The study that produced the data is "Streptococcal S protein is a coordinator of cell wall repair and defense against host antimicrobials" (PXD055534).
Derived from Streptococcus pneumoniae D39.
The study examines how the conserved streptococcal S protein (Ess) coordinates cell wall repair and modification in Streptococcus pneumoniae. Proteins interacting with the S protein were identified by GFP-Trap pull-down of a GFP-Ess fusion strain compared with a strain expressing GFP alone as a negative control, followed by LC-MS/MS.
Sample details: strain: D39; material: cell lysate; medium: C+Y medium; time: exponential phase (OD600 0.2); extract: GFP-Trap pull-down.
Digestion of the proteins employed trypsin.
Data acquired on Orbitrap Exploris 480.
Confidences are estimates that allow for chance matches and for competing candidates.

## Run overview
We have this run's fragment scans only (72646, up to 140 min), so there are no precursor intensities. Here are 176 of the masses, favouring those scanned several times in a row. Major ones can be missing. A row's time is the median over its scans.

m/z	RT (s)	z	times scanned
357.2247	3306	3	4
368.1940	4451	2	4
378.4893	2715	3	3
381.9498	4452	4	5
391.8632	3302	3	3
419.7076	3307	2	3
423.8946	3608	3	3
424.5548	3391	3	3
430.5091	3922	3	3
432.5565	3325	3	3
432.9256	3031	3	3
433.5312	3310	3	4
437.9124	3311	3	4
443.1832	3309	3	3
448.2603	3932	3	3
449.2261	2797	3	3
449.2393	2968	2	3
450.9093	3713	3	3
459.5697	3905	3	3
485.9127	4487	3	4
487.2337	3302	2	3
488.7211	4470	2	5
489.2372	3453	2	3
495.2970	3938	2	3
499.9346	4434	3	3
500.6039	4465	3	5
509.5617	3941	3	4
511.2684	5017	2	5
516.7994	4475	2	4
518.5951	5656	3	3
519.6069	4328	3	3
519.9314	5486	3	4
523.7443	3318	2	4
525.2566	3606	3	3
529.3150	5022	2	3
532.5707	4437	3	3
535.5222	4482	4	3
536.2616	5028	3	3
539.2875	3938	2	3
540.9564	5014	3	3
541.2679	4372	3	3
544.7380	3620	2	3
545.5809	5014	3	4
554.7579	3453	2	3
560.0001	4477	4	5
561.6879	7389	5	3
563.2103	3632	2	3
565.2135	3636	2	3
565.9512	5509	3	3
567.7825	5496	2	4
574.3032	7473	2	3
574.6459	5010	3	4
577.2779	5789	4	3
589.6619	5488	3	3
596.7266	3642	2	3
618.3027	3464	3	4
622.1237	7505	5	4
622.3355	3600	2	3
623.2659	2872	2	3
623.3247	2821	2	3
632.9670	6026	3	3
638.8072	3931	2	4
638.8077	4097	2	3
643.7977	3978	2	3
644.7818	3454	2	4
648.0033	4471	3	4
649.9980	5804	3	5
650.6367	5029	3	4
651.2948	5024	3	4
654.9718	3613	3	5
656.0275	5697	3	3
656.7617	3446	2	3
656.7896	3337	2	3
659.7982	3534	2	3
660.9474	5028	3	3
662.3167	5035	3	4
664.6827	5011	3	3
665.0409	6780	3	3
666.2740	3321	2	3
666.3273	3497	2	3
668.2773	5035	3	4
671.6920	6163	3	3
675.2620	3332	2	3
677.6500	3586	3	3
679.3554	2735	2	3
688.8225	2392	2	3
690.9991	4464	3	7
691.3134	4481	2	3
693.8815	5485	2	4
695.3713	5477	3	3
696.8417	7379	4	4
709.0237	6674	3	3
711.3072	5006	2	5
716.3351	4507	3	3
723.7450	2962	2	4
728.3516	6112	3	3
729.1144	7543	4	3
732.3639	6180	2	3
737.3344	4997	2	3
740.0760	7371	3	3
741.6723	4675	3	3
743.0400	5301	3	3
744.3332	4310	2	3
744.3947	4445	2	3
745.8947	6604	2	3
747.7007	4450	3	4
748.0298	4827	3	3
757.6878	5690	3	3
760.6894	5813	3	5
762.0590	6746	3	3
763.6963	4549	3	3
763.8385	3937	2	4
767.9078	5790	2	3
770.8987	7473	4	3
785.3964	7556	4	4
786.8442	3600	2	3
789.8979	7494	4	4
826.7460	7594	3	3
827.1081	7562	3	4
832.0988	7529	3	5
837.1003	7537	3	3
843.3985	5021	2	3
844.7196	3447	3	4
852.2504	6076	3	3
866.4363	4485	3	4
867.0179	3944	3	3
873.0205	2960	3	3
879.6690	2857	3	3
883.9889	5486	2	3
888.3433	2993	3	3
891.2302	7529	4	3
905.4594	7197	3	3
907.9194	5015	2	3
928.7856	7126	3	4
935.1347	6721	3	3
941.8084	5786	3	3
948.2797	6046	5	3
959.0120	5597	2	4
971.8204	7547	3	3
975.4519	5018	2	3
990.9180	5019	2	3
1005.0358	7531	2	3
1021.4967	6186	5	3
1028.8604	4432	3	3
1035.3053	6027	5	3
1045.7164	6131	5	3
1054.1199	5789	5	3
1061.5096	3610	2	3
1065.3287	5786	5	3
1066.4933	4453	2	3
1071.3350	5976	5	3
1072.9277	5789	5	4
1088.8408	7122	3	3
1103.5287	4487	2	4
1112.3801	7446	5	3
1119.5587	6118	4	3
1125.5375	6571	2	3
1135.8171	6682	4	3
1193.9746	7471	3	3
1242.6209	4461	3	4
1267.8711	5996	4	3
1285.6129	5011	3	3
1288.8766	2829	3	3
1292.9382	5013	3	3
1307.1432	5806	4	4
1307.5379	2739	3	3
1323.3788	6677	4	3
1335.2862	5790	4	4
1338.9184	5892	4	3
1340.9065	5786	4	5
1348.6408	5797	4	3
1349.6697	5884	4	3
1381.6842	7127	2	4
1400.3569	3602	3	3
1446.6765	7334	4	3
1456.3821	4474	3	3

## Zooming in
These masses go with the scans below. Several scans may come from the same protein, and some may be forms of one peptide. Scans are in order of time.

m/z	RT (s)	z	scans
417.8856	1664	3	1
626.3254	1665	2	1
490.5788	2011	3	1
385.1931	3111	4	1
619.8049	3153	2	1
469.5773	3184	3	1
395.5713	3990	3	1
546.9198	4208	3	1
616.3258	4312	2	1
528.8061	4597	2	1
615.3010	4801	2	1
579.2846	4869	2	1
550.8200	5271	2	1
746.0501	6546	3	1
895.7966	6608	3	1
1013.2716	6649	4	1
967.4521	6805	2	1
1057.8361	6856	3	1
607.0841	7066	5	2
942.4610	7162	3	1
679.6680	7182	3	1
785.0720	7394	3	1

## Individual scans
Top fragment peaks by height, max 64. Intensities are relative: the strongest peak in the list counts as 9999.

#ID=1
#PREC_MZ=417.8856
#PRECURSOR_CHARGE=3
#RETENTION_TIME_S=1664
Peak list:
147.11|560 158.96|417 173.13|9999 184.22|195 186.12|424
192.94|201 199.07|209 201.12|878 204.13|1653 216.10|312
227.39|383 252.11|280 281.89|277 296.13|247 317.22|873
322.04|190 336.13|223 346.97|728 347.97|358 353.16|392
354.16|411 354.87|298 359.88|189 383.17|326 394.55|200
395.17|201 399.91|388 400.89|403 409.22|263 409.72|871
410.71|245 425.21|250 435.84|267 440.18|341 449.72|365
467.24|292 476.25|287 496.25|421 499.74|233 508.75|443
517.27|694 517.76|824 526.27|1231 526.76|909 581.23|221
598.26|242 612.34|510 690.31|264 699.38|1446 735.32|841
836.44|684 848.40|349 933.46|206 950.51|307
Ion assignments:
- 147.11: y1
- 204.13: y2
- 317.22: y3
- 612.34: y6
- 699.38: y7
- 836.44: y8
- 526.27: y10²⁺
- 201.12: b2
- 186.12: y2-H2O
- 409.72: y8-H2O²⁺
- 933.46: y9-NH3
- 467.24: y9-NH3²⁺
- 517.27: y10-H2O²⁺
- 517.76: y10-NH3²⁺
- 173.13: a2
- 216.10: internal TN
- 252.11: internal NH
- 296.13: internal TGH
- 353.16: internal TNH
- 383.17: internal HSTG
- 409.22: internal TGHL
Best candidate: SITNHSTGHLGK
Probability: 0.99

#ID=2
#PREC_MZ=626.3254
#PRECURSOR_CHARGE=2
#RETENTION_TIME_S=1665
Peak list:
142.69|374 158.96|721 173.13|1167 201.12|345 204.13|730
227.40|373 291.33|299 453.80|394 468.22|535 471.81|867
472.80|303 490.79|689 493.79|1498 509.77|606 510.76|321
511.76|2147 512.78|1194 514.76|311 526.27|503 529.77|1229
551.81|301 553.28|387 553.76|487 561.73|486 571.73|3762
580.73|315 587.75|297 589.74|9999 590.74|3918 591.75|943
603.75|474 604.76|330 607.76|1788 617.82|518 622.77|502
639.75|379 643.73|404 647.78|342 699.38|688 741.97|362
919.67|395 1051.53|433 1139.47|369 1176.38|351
The same neutral mass as scan 1, in a different charge state and at about the same time. Recurring here: that scan's b2, y2, y7 and y10²⁺.
Ion assignments:
- 204.13: y2
- 699.38: y7
- 1051.53: y10
- 526.27: y10²⁺
- 201.12: b2
- 553.28: b5
- 468.22: b9²⁺
- 173.13: a2
- 617.82: precursor-NH3²⁺
Best candidate: SITNHSTGHLGK
Probability: 0.90

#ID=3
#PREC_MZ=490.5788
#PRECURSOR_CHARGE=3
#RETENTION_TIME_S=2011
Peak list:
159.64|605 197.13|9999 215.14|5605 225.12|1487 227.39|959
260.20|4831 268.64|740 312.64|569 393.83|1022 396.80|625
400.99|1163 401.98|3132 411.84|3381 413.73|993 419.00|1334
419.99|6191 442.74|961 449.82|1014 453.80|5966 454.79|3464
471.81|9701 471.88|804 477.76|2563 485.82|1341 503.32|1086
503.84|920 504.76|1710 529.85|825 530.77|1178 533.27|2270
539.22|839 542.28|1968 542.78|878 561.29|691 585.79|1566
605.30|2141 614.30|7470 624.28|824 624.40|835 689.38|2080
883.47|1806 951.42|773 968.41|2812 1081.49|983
Ion assignments:
- 260.20: y2
- 503.32: y4
- 689.38: y6
- 413.73: y7²⁺
- 883.47: y8
- 477.76: y9²⁺
- 542.28: y10²⁺
- 585.79: y11²⁺
- 614.30: y12²⁺
- 533.27: y10-H2O²⁺
- 605.30: y12-H2O²⁺
- 225.12: b2-H2O
- 215.14: a2
Best candidate: EIGSEAGHADKDLK
Probability: 0.99

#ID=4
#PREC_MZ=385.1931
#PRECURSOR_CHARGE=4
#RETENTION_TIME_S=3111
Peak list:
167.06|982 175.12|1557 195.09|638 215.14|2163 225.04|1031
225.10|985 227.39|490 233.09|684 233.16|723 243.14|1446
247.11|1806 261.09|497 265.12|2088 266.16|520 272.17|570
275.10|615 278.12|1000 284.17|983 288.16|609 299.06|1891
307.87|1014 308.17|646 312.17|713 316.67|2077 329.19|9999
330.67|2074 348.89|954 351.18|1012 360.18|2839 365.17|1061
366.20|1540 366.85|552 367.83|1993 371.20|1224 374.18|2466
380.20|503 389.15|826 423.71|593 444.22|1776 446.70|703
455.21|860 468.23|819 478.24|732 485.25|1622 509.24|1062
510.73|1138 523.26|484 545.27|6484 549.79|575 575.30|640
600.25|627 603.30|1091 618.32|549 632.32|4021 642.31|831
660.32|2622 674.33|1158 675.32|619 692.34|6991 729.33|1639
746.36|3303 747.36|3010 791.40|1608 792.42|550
Ion assignments:
- 175.12: y1
- 272.17: y2
- 329.19: y3
- 444.22: y4
- 545.27: y5
- 692.34: y6
- 791.40: y7
- 549.79: y10²⁺
- 618.32: y11²⁺
- 747.36: b8
- 374.18: b8²⁺
- 423.71: b9²⁺
- 455.21: b14³⁺
- 312.17: y3-NH3
- 674.33: y6-H2O
- 729.33: b8-H2O
- 365.17: b8-H2O²⁺
- 195.09: internal GH
- 308.17: internal HLG
- 485.25: internal HVFT
Best candidate: SGSAHLGHVFTDGPR
Probability: 0.99

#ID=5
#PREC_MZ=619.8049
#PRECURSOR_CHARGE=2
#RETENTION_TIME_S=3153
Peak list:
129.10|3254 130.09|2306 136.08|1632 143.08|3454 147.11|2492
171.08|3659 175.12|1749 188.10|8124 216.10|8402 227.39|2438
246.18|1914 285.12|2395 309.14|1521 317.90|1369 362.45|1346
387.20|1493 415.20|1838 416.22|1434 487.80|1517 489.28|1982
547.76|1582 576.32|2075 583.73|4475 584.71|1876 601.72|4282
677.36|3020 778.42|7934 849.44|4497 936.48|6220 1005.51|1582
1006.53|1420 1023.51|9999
Ion assignments:
- 147.11: y1
- 246.18: y2
- 489.28: y4
- 576.32: y5
- 677.36: y6
- 778.42: y7
- 849.44: y8
- 936.48: y9
- 1023.51: y10
- 216.10: b2
- 129.10: y1-H2O
- 130.09: y1-NH3
- 416.22: y8-H2O²⁺
- 1005.51: y10-H2O
- 285.12: b3-H2O
- 188.10: a2
Best candidate: NTSSATTSGWVK
Probability: 0.99

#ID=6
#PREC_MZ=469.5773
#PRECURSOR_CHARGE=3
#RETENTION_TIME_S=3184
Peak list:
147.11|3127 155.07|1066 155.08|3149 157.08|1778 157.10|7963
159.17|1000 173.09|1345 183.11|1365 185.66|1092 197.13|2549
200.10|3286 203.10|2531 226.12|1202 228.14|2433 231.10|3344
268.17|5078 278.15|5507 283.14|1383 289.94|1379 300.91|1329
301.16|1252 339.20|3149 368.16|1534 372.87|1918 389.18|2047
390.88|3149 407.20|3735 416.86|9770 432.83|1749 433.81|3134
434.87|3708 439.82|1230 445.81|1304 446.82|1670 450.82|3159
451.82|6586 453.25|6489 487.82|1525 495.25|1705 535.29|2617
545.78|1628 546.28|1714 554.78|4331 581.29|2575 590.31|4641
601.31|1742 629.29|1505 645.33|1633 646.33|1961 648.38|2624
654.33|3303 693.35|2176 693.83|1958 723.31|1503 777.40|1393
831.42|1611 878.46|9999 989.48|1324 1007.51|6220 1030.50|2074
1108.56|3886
Ion assignments:
- 147.11: y1
- 278.15: y2
- 407.20: y3
- 535.29: y4
- 648.38: y5
- 878.46: y7
- 1007.51: y8
- 1108.56: y9
- 554.78: y9²⁺
- 590.31: y10²⁺
- 654.33: y12²⁺
- 157.10: b2
- 228.14: b3
- 389.18: y3-H2O
- 989.48: y8-H2O
- 495.25: y8-H2O²⁺
- 545.78: y9-H2O²⁺
- 581.29: y10-H2O²⁺
- 645.33: y12-H2O²⁺
- 155.08: internal AT-H2O
- 173.09: internal AT
- 200.10: internal GAA
- 203.10: internal TE-CO
- 231.10: internal TE
Best candidate: VGAATETELKEMK
Probability: 0.99

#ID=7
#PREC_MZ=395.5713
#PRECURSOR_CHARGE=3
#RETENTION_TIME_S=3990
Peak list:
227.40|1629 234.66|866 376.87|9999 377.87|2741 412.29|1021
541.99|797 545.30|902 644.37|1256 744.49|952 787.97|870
Ion assignments:
- 545.30: y4
- 644.37: y5
- 412.29: b4
Best candidate: KIAVEVEQLR
Probability: 0.90

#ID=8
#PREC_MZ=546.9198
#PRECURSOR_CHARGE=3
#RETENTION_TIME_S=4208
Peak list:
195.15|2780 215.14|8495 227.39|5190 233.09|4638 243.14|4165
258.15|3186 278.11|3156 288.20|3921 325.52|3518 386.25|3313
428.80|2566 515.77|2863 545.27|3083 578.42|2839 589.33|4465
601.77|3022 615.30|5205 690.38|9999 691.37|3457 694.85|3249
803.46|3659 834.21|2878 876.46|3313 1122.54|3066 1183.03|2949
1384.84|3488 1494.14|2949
Ion assignments: none made
Best candidate: no peptide assigned

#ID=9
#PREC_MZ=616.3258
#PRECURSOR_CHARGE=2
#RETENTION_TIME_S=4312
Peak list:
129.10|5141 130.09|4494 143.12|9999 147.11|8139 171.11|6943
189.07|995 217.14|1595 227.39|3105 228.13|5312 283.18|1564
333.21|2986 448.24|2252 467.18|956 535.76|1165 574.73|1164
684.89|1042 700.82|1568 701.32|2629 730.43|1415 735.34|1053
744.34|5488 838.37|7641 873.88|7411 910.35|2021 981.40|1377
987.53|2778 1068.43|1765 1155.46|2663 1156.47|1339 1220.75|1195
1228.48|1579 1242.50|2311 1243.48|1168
Ion assignments: none made
Best candidate: unassigned

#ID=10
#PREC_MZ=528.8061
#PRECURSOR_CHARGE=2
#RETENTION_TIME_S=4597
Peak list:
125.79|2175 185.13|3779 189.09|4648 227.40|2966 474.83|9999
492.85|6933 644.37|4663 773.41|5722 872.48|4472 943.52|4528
Ion assignments:
- 644.37: y5
- 773.41: y6
- 872.48: y7
- 943.52: y8
- 185.13: b2
Best candidate: IAVEVEQLR
Probability: 0.99

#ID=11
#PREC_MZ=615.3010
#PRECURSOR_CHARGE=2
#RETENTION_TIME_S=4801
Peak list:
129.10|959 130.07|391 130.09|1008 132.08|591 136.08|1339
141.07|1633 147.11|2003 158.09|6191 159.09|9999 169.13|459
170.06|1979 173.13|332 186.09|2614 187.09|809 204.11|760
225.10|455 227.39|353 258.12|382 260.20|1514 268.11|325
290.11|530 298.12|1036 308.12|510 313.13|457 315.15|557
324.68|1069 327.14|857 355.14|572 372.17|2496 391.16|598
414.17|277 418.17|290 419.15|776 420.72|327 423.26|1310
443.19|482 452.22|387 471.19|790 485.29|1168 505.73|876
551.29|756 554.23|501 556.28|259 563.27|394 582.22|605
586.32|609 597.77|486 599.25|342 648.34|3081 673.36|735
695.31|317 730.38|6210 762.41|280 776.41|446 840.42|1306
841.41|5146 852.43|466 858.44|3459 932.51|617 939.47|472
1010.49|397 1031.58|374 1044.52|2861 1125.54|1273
Ion assignments:
- 147.11: y1
- 260.20: y2
- 423.26: y3
- 586.32: y4
- 673.36: y5
- 730.38: y6
- 858.44: y7
- 1044.52: y8
- 186.09: b2
- 372.17: b3
- 129.10: y1-H2O
- 130.09: y1-NH3
- 840.42: y7-H2O
- 841.41: y7-NH3
- 420.72: y7-H2O²⁺
- 355.14: b3-NH3
- 158.09: a2
- 258.12: internal AW
- 290.11: internal GSY-H2O
- 308.12: internal GSY
- 315.15: internal WQ
- 414.17: internal SYY
- 471.19: internal GSYY
- 136.08: imm Y
- 159.09: imm W
Best candidate: NAWQGSYYLK
Probability: 0.99

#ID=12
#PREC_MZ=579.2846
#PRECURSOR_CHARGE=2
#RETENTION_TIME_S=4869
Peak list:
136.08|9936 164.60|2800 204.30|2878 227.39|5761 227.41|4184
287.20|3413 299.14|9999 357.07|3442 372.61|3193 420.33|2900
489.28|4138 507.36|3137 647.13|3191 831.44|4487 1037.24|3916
Ion assignments:
- 489.28: y4
- 831.44: y8
- 299.14: a2
- 136.08: imm Y
Best candidate: YYVGADGVWK
Probability: 0.60

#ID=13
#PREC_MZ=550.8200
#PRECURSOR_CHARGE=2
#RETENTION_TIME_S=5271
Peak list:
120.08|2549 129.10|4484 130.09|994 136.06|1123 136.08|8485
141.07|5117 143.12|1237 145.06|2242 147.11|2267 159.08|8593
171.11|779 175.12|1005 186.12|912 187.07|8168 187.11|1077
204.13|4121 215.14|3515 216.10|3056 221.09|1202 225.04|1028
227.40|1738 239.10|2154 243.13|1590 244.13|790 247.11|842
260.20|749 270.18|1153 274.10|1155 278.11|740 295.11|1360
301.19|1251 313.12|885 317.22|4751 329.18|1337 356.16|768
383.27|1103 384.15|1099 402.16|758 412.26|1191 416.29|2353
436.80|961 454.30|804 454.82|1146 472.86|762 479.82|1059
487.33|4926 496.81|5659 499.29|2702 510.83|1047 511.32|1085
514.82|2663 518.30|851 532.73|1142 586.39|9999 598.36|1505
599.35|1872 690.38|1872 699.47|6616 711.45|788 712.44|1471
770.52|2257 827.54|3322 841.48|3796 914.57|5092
Ion assignments:
- 147.11: y1
- 204.13: y2
- 317.22: y3
- 416.29: y4
- 487.33: y5
- 586.39: y6
- 699.47: y7
- 770.52: y8
- 827.54: y9
- 914.57: y10
- 187.07: b2
- 274.10: b3
- 402.16: b5
- 129.10: y1-H2O
- 130.09: y1-NH3
- 186.12: y2-H2O
- 187.11: y2-NH3
- 313.12: b4-H2O
- 384.15: b5-H2O
- 159.08: a2
- 143.12: internal VA-CO
- 145.06: internal SG
- 171.11: internal VA
- 216.10: internal SGA
- 270.18: internal VAV
- 329.18: internal SGAI
- 383.27: internal IVAV
Best candidate: GESGAIVAVLGK
Probability: 0.99

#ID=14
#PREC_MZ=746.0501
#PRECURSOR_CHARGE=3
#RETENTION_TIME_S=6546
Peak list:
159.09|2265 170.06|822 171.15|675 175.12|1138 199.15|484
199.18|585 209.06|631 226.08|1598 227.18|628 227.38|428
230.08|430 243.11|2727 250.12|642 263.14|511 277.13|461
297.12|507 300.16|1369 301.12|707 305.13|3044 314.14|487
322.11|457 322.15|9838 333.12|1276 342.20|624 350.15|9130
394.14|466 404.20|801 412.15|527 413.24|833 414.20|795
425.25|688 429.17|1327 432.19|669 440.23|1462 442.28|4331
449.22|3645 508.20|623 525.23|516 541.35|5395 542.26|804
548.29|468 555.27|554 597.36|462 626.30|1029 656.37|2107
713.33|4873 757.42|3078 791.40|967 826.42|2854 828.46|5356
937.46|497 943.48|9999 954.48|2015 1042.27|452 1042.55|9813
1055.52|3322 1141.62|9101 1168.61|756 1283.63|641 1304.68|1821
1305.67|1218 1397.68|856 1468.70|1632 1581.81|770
Ion assignments:
- 175.12: y1
- 440.23: y3
- 555.27: y4
- 626.30: y5
- 713.33: y6
- 826.42: y7
- 954.48: y8
- 1055.52: y9
- 1168.61: y10
- 1283.63: y11
- 1397.68: y12
- 1468.70: y13
- 1581.81: y14
- 791.40: y14²⁺
- 243.11: b2
- 314.14: b3
- 429.17: b4
- 542.26: b5
- 937.46: y8-NH3
- 226.08: b2-NH3
- 297.12: b3-NH3
- 412.15: b4-NH3
- 525.23: b5-NH3
- 300.16: internal ADL
- 301.12: internal AND
- 342.20: internal DLI
- 413.24: internal ADLI
- 414.20: internal IAND
Best candidate: NQADLIIANDLTQISADQHR
Probability: 0.99
Apparently also in the isolation window: WYVVDATDVPLGR (2+), giving b2 350.15, y4 442.28, b3 449.22, y5 541.35, y6 656.37, y7 757.42, y8 828.46, y9 943.48, y10 1042.55, y11 1141.62, y12 1304.68

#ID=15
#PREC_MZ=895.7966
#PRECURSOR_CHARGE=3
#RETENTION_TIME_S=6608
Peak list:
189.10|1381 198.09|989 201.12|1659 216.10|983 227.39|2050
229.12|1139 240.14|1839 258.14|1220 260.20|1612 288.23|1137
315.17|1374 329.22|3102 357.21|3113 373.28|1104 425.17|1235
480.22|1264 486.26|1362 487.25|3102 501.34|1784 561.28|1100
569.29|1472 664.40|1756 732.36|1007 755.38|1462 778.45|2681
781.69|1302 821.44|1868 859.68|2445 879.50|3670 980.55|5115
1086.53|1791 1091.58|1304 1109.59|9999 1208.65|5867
Ion assignments:
- 260.20: y2
- 373.28: y3
- 501.34: y4
- 664.40: y5
- 778.45: y6
- 879.50: y7
- 980.55: y8
- 1109.59: y9
- 1208.65: y10
- 201.12: b2
- 258.14: b3
- 357.21: b4
- 1091.58: y9-H2O
- 240.14: b3-H2O
- 329.22: a4
Best candidate: ISGVLETSVGYANGQVETTNYQLLK with an M+1 precursor
Probability: 0.85
Not ruled out: ISGVLETSVGYAN(deam)GQVETTNYQLLK (0.10)

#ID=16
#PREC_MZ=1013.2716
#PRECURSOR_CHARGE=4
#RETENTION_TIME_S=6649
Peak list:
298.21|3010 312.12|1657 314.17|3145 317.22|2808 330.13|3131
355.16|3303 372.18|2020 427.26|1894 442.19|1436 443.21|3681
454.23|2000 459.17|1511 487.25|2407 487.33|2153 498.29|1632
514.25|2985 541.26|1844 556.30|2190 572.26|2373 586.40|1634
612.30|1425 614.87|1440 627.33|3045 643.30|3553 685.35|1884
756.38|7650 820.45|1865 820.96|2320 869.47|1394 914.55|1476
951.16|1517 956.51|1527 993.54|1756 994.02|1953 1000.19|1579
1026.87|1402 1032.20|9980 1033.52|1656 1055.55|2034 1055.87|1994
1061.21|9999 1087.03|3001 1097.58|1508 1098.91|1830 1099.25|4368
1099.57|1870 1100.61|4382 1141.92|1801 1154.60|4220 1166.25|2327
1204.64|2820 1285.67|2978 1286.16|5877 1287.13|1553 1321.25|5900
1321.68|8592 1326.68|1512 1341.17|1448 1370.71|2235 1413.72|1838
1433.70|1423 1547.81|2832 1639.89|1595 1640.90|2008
Against scan 13, the neutral mass is about 2949.43 Da heavier. The peaks in common include scan 13's y3, y5 and y6.
Ion assignments:
- 317.22: y3
- 487.33: y5
- 586.40: y6
- 1100.61: y12
- 614.87: y13²⁺
- 1639.89: y17
- 820.45: y17²⁺
- 993.54: y21²⁺
- 1097.58: y23²⁺
- 1154.60: y24²⁺
- 1285.67: y26²⁺
- 1370.71: y28²⁺
- 1547.81: y31²⁺
- 1032.20: y31³⁺
- 1061.21: y32³⁺
- 1098.91: y33³⁺
- 1141.92: y34³⁺
- 298.21: b3
- 427.26: b4
- 556.30: b5
- 627.33: b6
- 756.38: b7
- 869.47: b8
- 956.51: b9
- 312.12: internal EEA-H2O
- 314.17: internal ALE
- 330.13: internal EEA
- 355.16: internal PEQ
- 372.18: internal LEE
- 442.19: internal SPEQ
- 443.21: internal ALEE
- 454.23: internal PEQV
- 459.17: internal EEAE
- 820.96: y17²⁺ iso1
- 1099.25: y33³⁺ iso1
- 1286.16: y26²⁺ iso1
- 1640.90: y17 iso1
Best candidate: LALEEAEISPEQVAYVNAHGTSTPANEKGESGAIVAVLGK
Probability: 0.90

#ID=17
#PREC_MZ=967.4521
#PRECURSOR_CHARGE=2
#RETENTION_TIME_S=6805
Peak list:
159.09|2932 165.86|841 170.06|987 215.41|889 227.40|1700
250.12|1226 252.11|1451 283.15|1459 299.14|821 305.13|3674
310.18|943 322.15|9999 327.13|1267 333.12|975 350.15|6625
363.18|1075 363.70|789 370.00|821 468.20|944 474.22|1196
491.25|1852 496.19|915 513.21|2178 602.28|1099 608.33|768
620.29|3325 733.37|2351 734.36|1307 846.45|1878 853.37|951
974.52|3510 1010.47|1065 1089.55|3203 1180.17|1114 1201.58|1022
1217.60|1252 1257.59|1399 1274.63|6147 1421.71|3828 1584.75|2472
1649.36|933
Ion assignments:
- 363.18: y3
- 491.25: y4
- 620.29: y5
- 733.37: y6
- 846.45: y7
- 974.52: y9
- 1089.55: y10
- 1217.60: y11
- 1274.63: y12
- 1421.71: y13
- 1584.75: y14
- 350.15: b2
- 513.21: b3
- 474.22: y4-NH3
- 602.28: y5-H2O
- 1257.59: y12-NH3
- 322.15: a2
- 299.14: internal YY-CO
- 327.13: internal YY
- 159.09: imm W
Best candidate: WYYFGQDGALLEQTDK
Probability: 0.99

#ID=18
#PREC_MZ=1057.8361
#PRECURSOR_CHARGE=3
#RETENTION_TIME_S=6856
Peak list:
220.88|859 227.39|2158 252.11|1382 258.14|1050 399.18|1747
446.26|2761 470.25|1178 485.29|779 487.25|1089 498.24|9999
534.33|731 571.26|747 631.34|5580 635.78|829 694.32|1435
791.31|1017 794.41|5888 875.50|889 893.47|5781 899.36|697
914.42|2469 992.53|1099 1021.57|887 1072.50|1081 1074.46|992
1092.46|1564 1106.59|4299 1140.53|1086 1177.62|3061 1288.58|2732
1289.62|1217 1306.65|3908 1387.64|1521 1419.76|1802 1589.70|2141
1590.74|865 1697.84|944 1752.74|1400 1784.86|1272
Ion assignments:
- 446.26: y4
- 631.34: y6
- 794.41: y7
- 893.47: y8
- 992.53: y9
- 1106.59: y10
- 1177.62: y11
- 1306.65: y12
- 1419.76: y13
- 1697.84: y15
- 1784.86: y16
- 252.11: b2
- 399.18: b3
- 498.24: b4
- 914.42: b8
- 1072.50: b10
- 1288.58: b12
- 1387.64: b13
- 694.32: b13²⁺
- 1589.70: b15
- 1752.74: b16
- 258.14: y2-H2O
- 1289.62: y12-NH3
- 571.26: b11-H2O²⁺
- 635.78: b12-H2O²⁺
- 470.25: a4
Best candidate: HNFVPM(ox)TAGTSEVSDYIEANVVYGQGLEK
Probability: 0.99

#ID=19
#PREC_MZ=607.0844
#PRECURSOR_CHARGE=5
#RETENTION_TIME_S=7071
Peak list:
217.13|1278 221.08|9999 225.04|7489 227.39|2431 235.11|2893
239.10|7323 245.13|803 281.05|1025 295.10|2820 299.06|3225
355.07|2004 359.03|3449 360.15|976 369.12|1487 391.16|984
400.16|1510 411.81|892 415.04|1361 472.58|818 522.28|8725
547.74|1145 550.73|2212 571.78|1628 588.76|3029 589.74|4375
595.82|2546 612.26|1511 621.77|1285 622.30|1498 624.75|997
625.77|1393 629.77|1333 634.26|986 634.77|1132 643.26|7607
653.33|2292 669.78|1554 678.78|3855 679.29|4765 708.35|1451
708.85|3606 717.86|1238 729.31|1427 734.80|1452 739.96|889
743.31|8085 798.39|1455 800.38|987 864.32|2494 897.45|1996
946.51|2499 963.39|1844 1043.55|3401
Ion assignments:
- 946.51: y7
- 1043.55: y8
- 522.28: y8²⁺
- 595.82: y9²⁺
- 653.33: y10²⁺
- 400.16: b3
- 864.32: b7
- 963.39: b8
- 550.73: b9²⁺
- 643.26: b11²⁺
- 678.78: b12²⁺
- 743.31: b13²⁺
- 708.35: y11-H2O²⁺
- 708.85: y11-NH3²⁺
- 634.26: b11-H2O²⁺
- 669.78: b12-H2O²⁺
- 734.80: b13-NH3²⁺
- 235.11: a2
- 217.13: internal FP-CO
- 245.13: internal FP
- 360.15: internal DFP
- 391.16: internal QDF
- 798.39: internal PFDKYF
- 679.29: b12²⁺ iso1
Best candidate: FDHSDFDVHNAAEIQDFPFDKYFVK
Probability: 0.90

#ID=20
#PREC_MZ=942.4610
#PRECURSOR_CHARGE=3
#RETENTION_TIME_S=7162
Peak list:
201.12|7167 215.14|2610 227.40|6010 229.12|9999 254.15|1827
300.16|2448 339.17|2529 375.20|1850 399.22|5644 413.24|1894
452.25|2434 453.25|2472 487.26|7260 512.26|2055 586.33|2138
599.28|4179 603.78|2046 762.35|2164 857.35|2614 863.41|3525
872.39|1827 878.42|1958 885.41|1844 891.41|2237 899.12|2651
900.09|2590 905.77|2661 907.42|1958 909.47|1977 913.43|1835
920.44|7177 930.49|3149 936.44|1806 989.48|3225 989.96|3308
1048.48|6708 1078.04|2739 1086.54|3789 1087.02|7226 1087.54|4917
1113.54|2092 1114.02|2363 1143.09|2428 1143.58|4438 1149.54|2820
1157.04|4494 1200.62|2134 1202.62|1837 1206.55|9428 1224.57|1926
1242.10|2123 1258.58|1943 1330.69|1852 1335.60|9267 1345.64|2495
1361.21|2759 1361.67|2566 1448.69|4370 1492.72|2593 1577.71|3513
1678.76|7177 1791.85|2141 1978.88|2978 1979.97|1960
Ion assignments:
- 375.20: y3
- 512.26: y4
- 599.28: y5
- 762.35: y6
- 863.41: y7
- 1048.48: y9
- 1149.54: y10
- 1206.55: y11
- 603.78: y11²⁺
- 1335.60: y12
- 1448.69: y13
- 1577.71: y14
- 1678.76: y15
- 1791.85: y16
- 989.48: y18²⁺
- 1113.54: y20²⁺
- 1157.04: y21²⁺
- 1242.10: y23²⁺
- 229.12: b2
- 399.22: b4
- 201.12: a2
- 936.44: precursor-NH3³⁺
- 215.14: internal IT
- 300.16: internal ELG
Best candidate: VELGISTFGEITELEGTGQTYSHAER with an M+1 precursor
Probability: 0.99

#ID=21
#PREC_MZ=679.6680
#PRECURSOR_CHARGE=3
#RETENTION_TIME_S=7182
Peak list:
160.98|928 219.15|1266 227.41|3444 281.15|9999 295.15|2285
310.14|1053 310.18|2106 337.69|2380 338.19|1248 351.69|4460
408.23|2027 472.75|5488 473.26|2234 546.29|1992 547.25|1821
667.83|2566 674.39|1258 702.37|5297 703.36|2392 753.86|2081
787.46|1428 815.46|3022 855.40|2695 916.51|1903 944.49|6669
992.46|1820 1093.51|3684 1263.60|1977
Ion assignments: none made
Best candidate: no peptide assigned

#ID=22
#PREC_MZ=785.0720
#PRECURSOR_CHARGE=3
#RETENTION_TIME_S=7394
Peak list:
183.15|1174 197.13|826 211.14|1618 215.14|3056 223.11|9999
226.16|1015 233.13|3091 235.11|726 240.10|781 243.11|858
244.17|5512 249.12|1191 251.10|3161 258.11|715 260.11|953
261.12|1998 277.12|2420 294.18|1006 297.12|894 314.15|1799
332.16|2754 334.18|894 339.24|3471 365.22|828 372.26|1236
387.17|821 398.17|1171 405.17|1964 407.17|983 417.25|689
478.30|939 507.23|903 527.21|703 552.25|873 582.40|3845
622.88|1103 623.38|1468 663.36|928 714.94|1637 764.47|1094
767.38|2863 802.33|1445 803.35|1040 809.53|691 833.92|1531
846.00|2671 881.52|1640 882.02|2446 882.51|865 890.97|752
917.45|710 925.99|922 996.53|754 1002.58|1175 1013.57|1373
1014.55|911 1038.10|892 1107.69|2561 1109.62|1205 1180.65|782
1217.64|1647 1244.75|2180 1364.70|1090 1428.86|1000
Ion assignments:
- 294.18: y2
- 365.22: y3
- 478.30: y4
- 1013.57: y10
- 1217.64: y12
- 1364.70: y13
- 833.92: y16²⁺
- 925.99: y18²⁺
- 996.53: y10-NH3
- 917.45: y18-NH3²⁺
- 215.14: a2
Best candidate: EIPYAISNTFGFGGHNAVLAFK
Probability: 0.90

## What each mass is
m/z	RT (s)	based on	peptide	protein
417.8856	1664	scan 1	SITNHSTGHLGK	coaB
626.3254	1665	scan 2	SITNHSTGHLGK	coaB
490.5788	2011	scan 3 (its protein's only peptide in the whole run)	EIGSEAGHADKDLK	Luciferase-like domain-containing protein (A0A0H2ZLN3) (rests on one peptide)
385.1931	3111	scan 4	SGSAHLGHVFTDGPR	msrAB1
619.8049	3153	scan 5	NTSSATTSGWVK	Pneumococcal surface protein, putative (A0A0H2ZNY8)
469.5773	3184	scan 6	VGAATETELKEMK	groEL
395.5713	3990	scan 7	KIAVEVEQLR	msrAB1
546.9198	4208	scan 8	unknown	-
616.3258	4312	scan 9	unknown	-
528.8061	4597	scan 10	IAVEVEQLR	msrAB1
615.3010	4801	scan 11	NAWQGSYYLK	Pneumococcal surface protein, putative (A0A0H2ZNY8)
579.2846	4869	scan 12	YYVGADGVWK (uncertain)	Pneumococcal surface protein, putative (A0A0H2ZNY8), if the peptide is right
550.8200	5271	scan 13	GESGAIVAVLGK	fabF
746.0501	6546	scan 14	NQADLIIANDLTQISADQHR	coaB
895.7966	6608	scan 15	ISGVLETSVGYANGQVETTNYQLLK with an M+1 precursor	msrAB1
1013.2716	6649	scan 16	LALEEAEISPEQVAYVNAHGTSTPANEKGESGAIVAVLGK	fabF
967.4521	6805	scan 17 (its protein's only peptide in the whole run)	WYYFGQDGALLEQTDK	cbpC (rests on one peptide)
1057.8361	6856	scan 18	HNFVPM(ox)TAGTSEVSDYIEANVVYGQGLEK	fabF
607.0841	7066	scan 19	FDHSDFDVHNAAEIQDFPFDKYFVK	fabF
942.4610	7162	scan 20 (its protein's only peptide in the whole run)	VELGISTFGEITELEGTGQTYSHAER with an M+1 precursor	Luciferase-like domain-containing protein (A0A0H2ZLN3) (rests on one peptide)
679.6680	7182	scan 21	unknown	-
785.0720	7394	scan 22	EIPYAISNTFGFGGHNAVLAFK	fabF

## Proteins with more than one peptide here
- Scans 1, 2 and 14: 2 peptides of Phosphopantothenate--cysteine ligase (coaB, A0A0H2ZPA4). These scans cover residues 19-30 and 179-198 of its 229 residues.
- Scans 3 and 20: 2 peptides of Luciferase-like domain-containing protein (SPD_0249, A0A0H2ZLN3). These scans cover residues 2-27 and 218-231 of its 349 residues.
- Scans 4, 7, 10 and 15: 4 peptides of Peptide methionine sulfoxide reductase MsrA/MsrB 1 (msrAB1, P0A3Q9). These scans cover residues 21-45, 120-129 and 262-276 of its 312 residues.
- Scans 5 and 11: 2 peptides of Pneumococcal surface protein, putative (SPD_0579, A0A0H2ZNY8). These scans cover residues 87-98 and 115-124 of its 329 residues. Scan 12 may belong here too.
- Scans 13, 16, 18, 19 and 22: 5 peptides of 3-oxoacyl-[acyl-carrier-protein] synthase 2 (fabF, A0A0H2ZMK1). These scans cover residues 41-65, 285-324 and 356-406 of its 411 residues.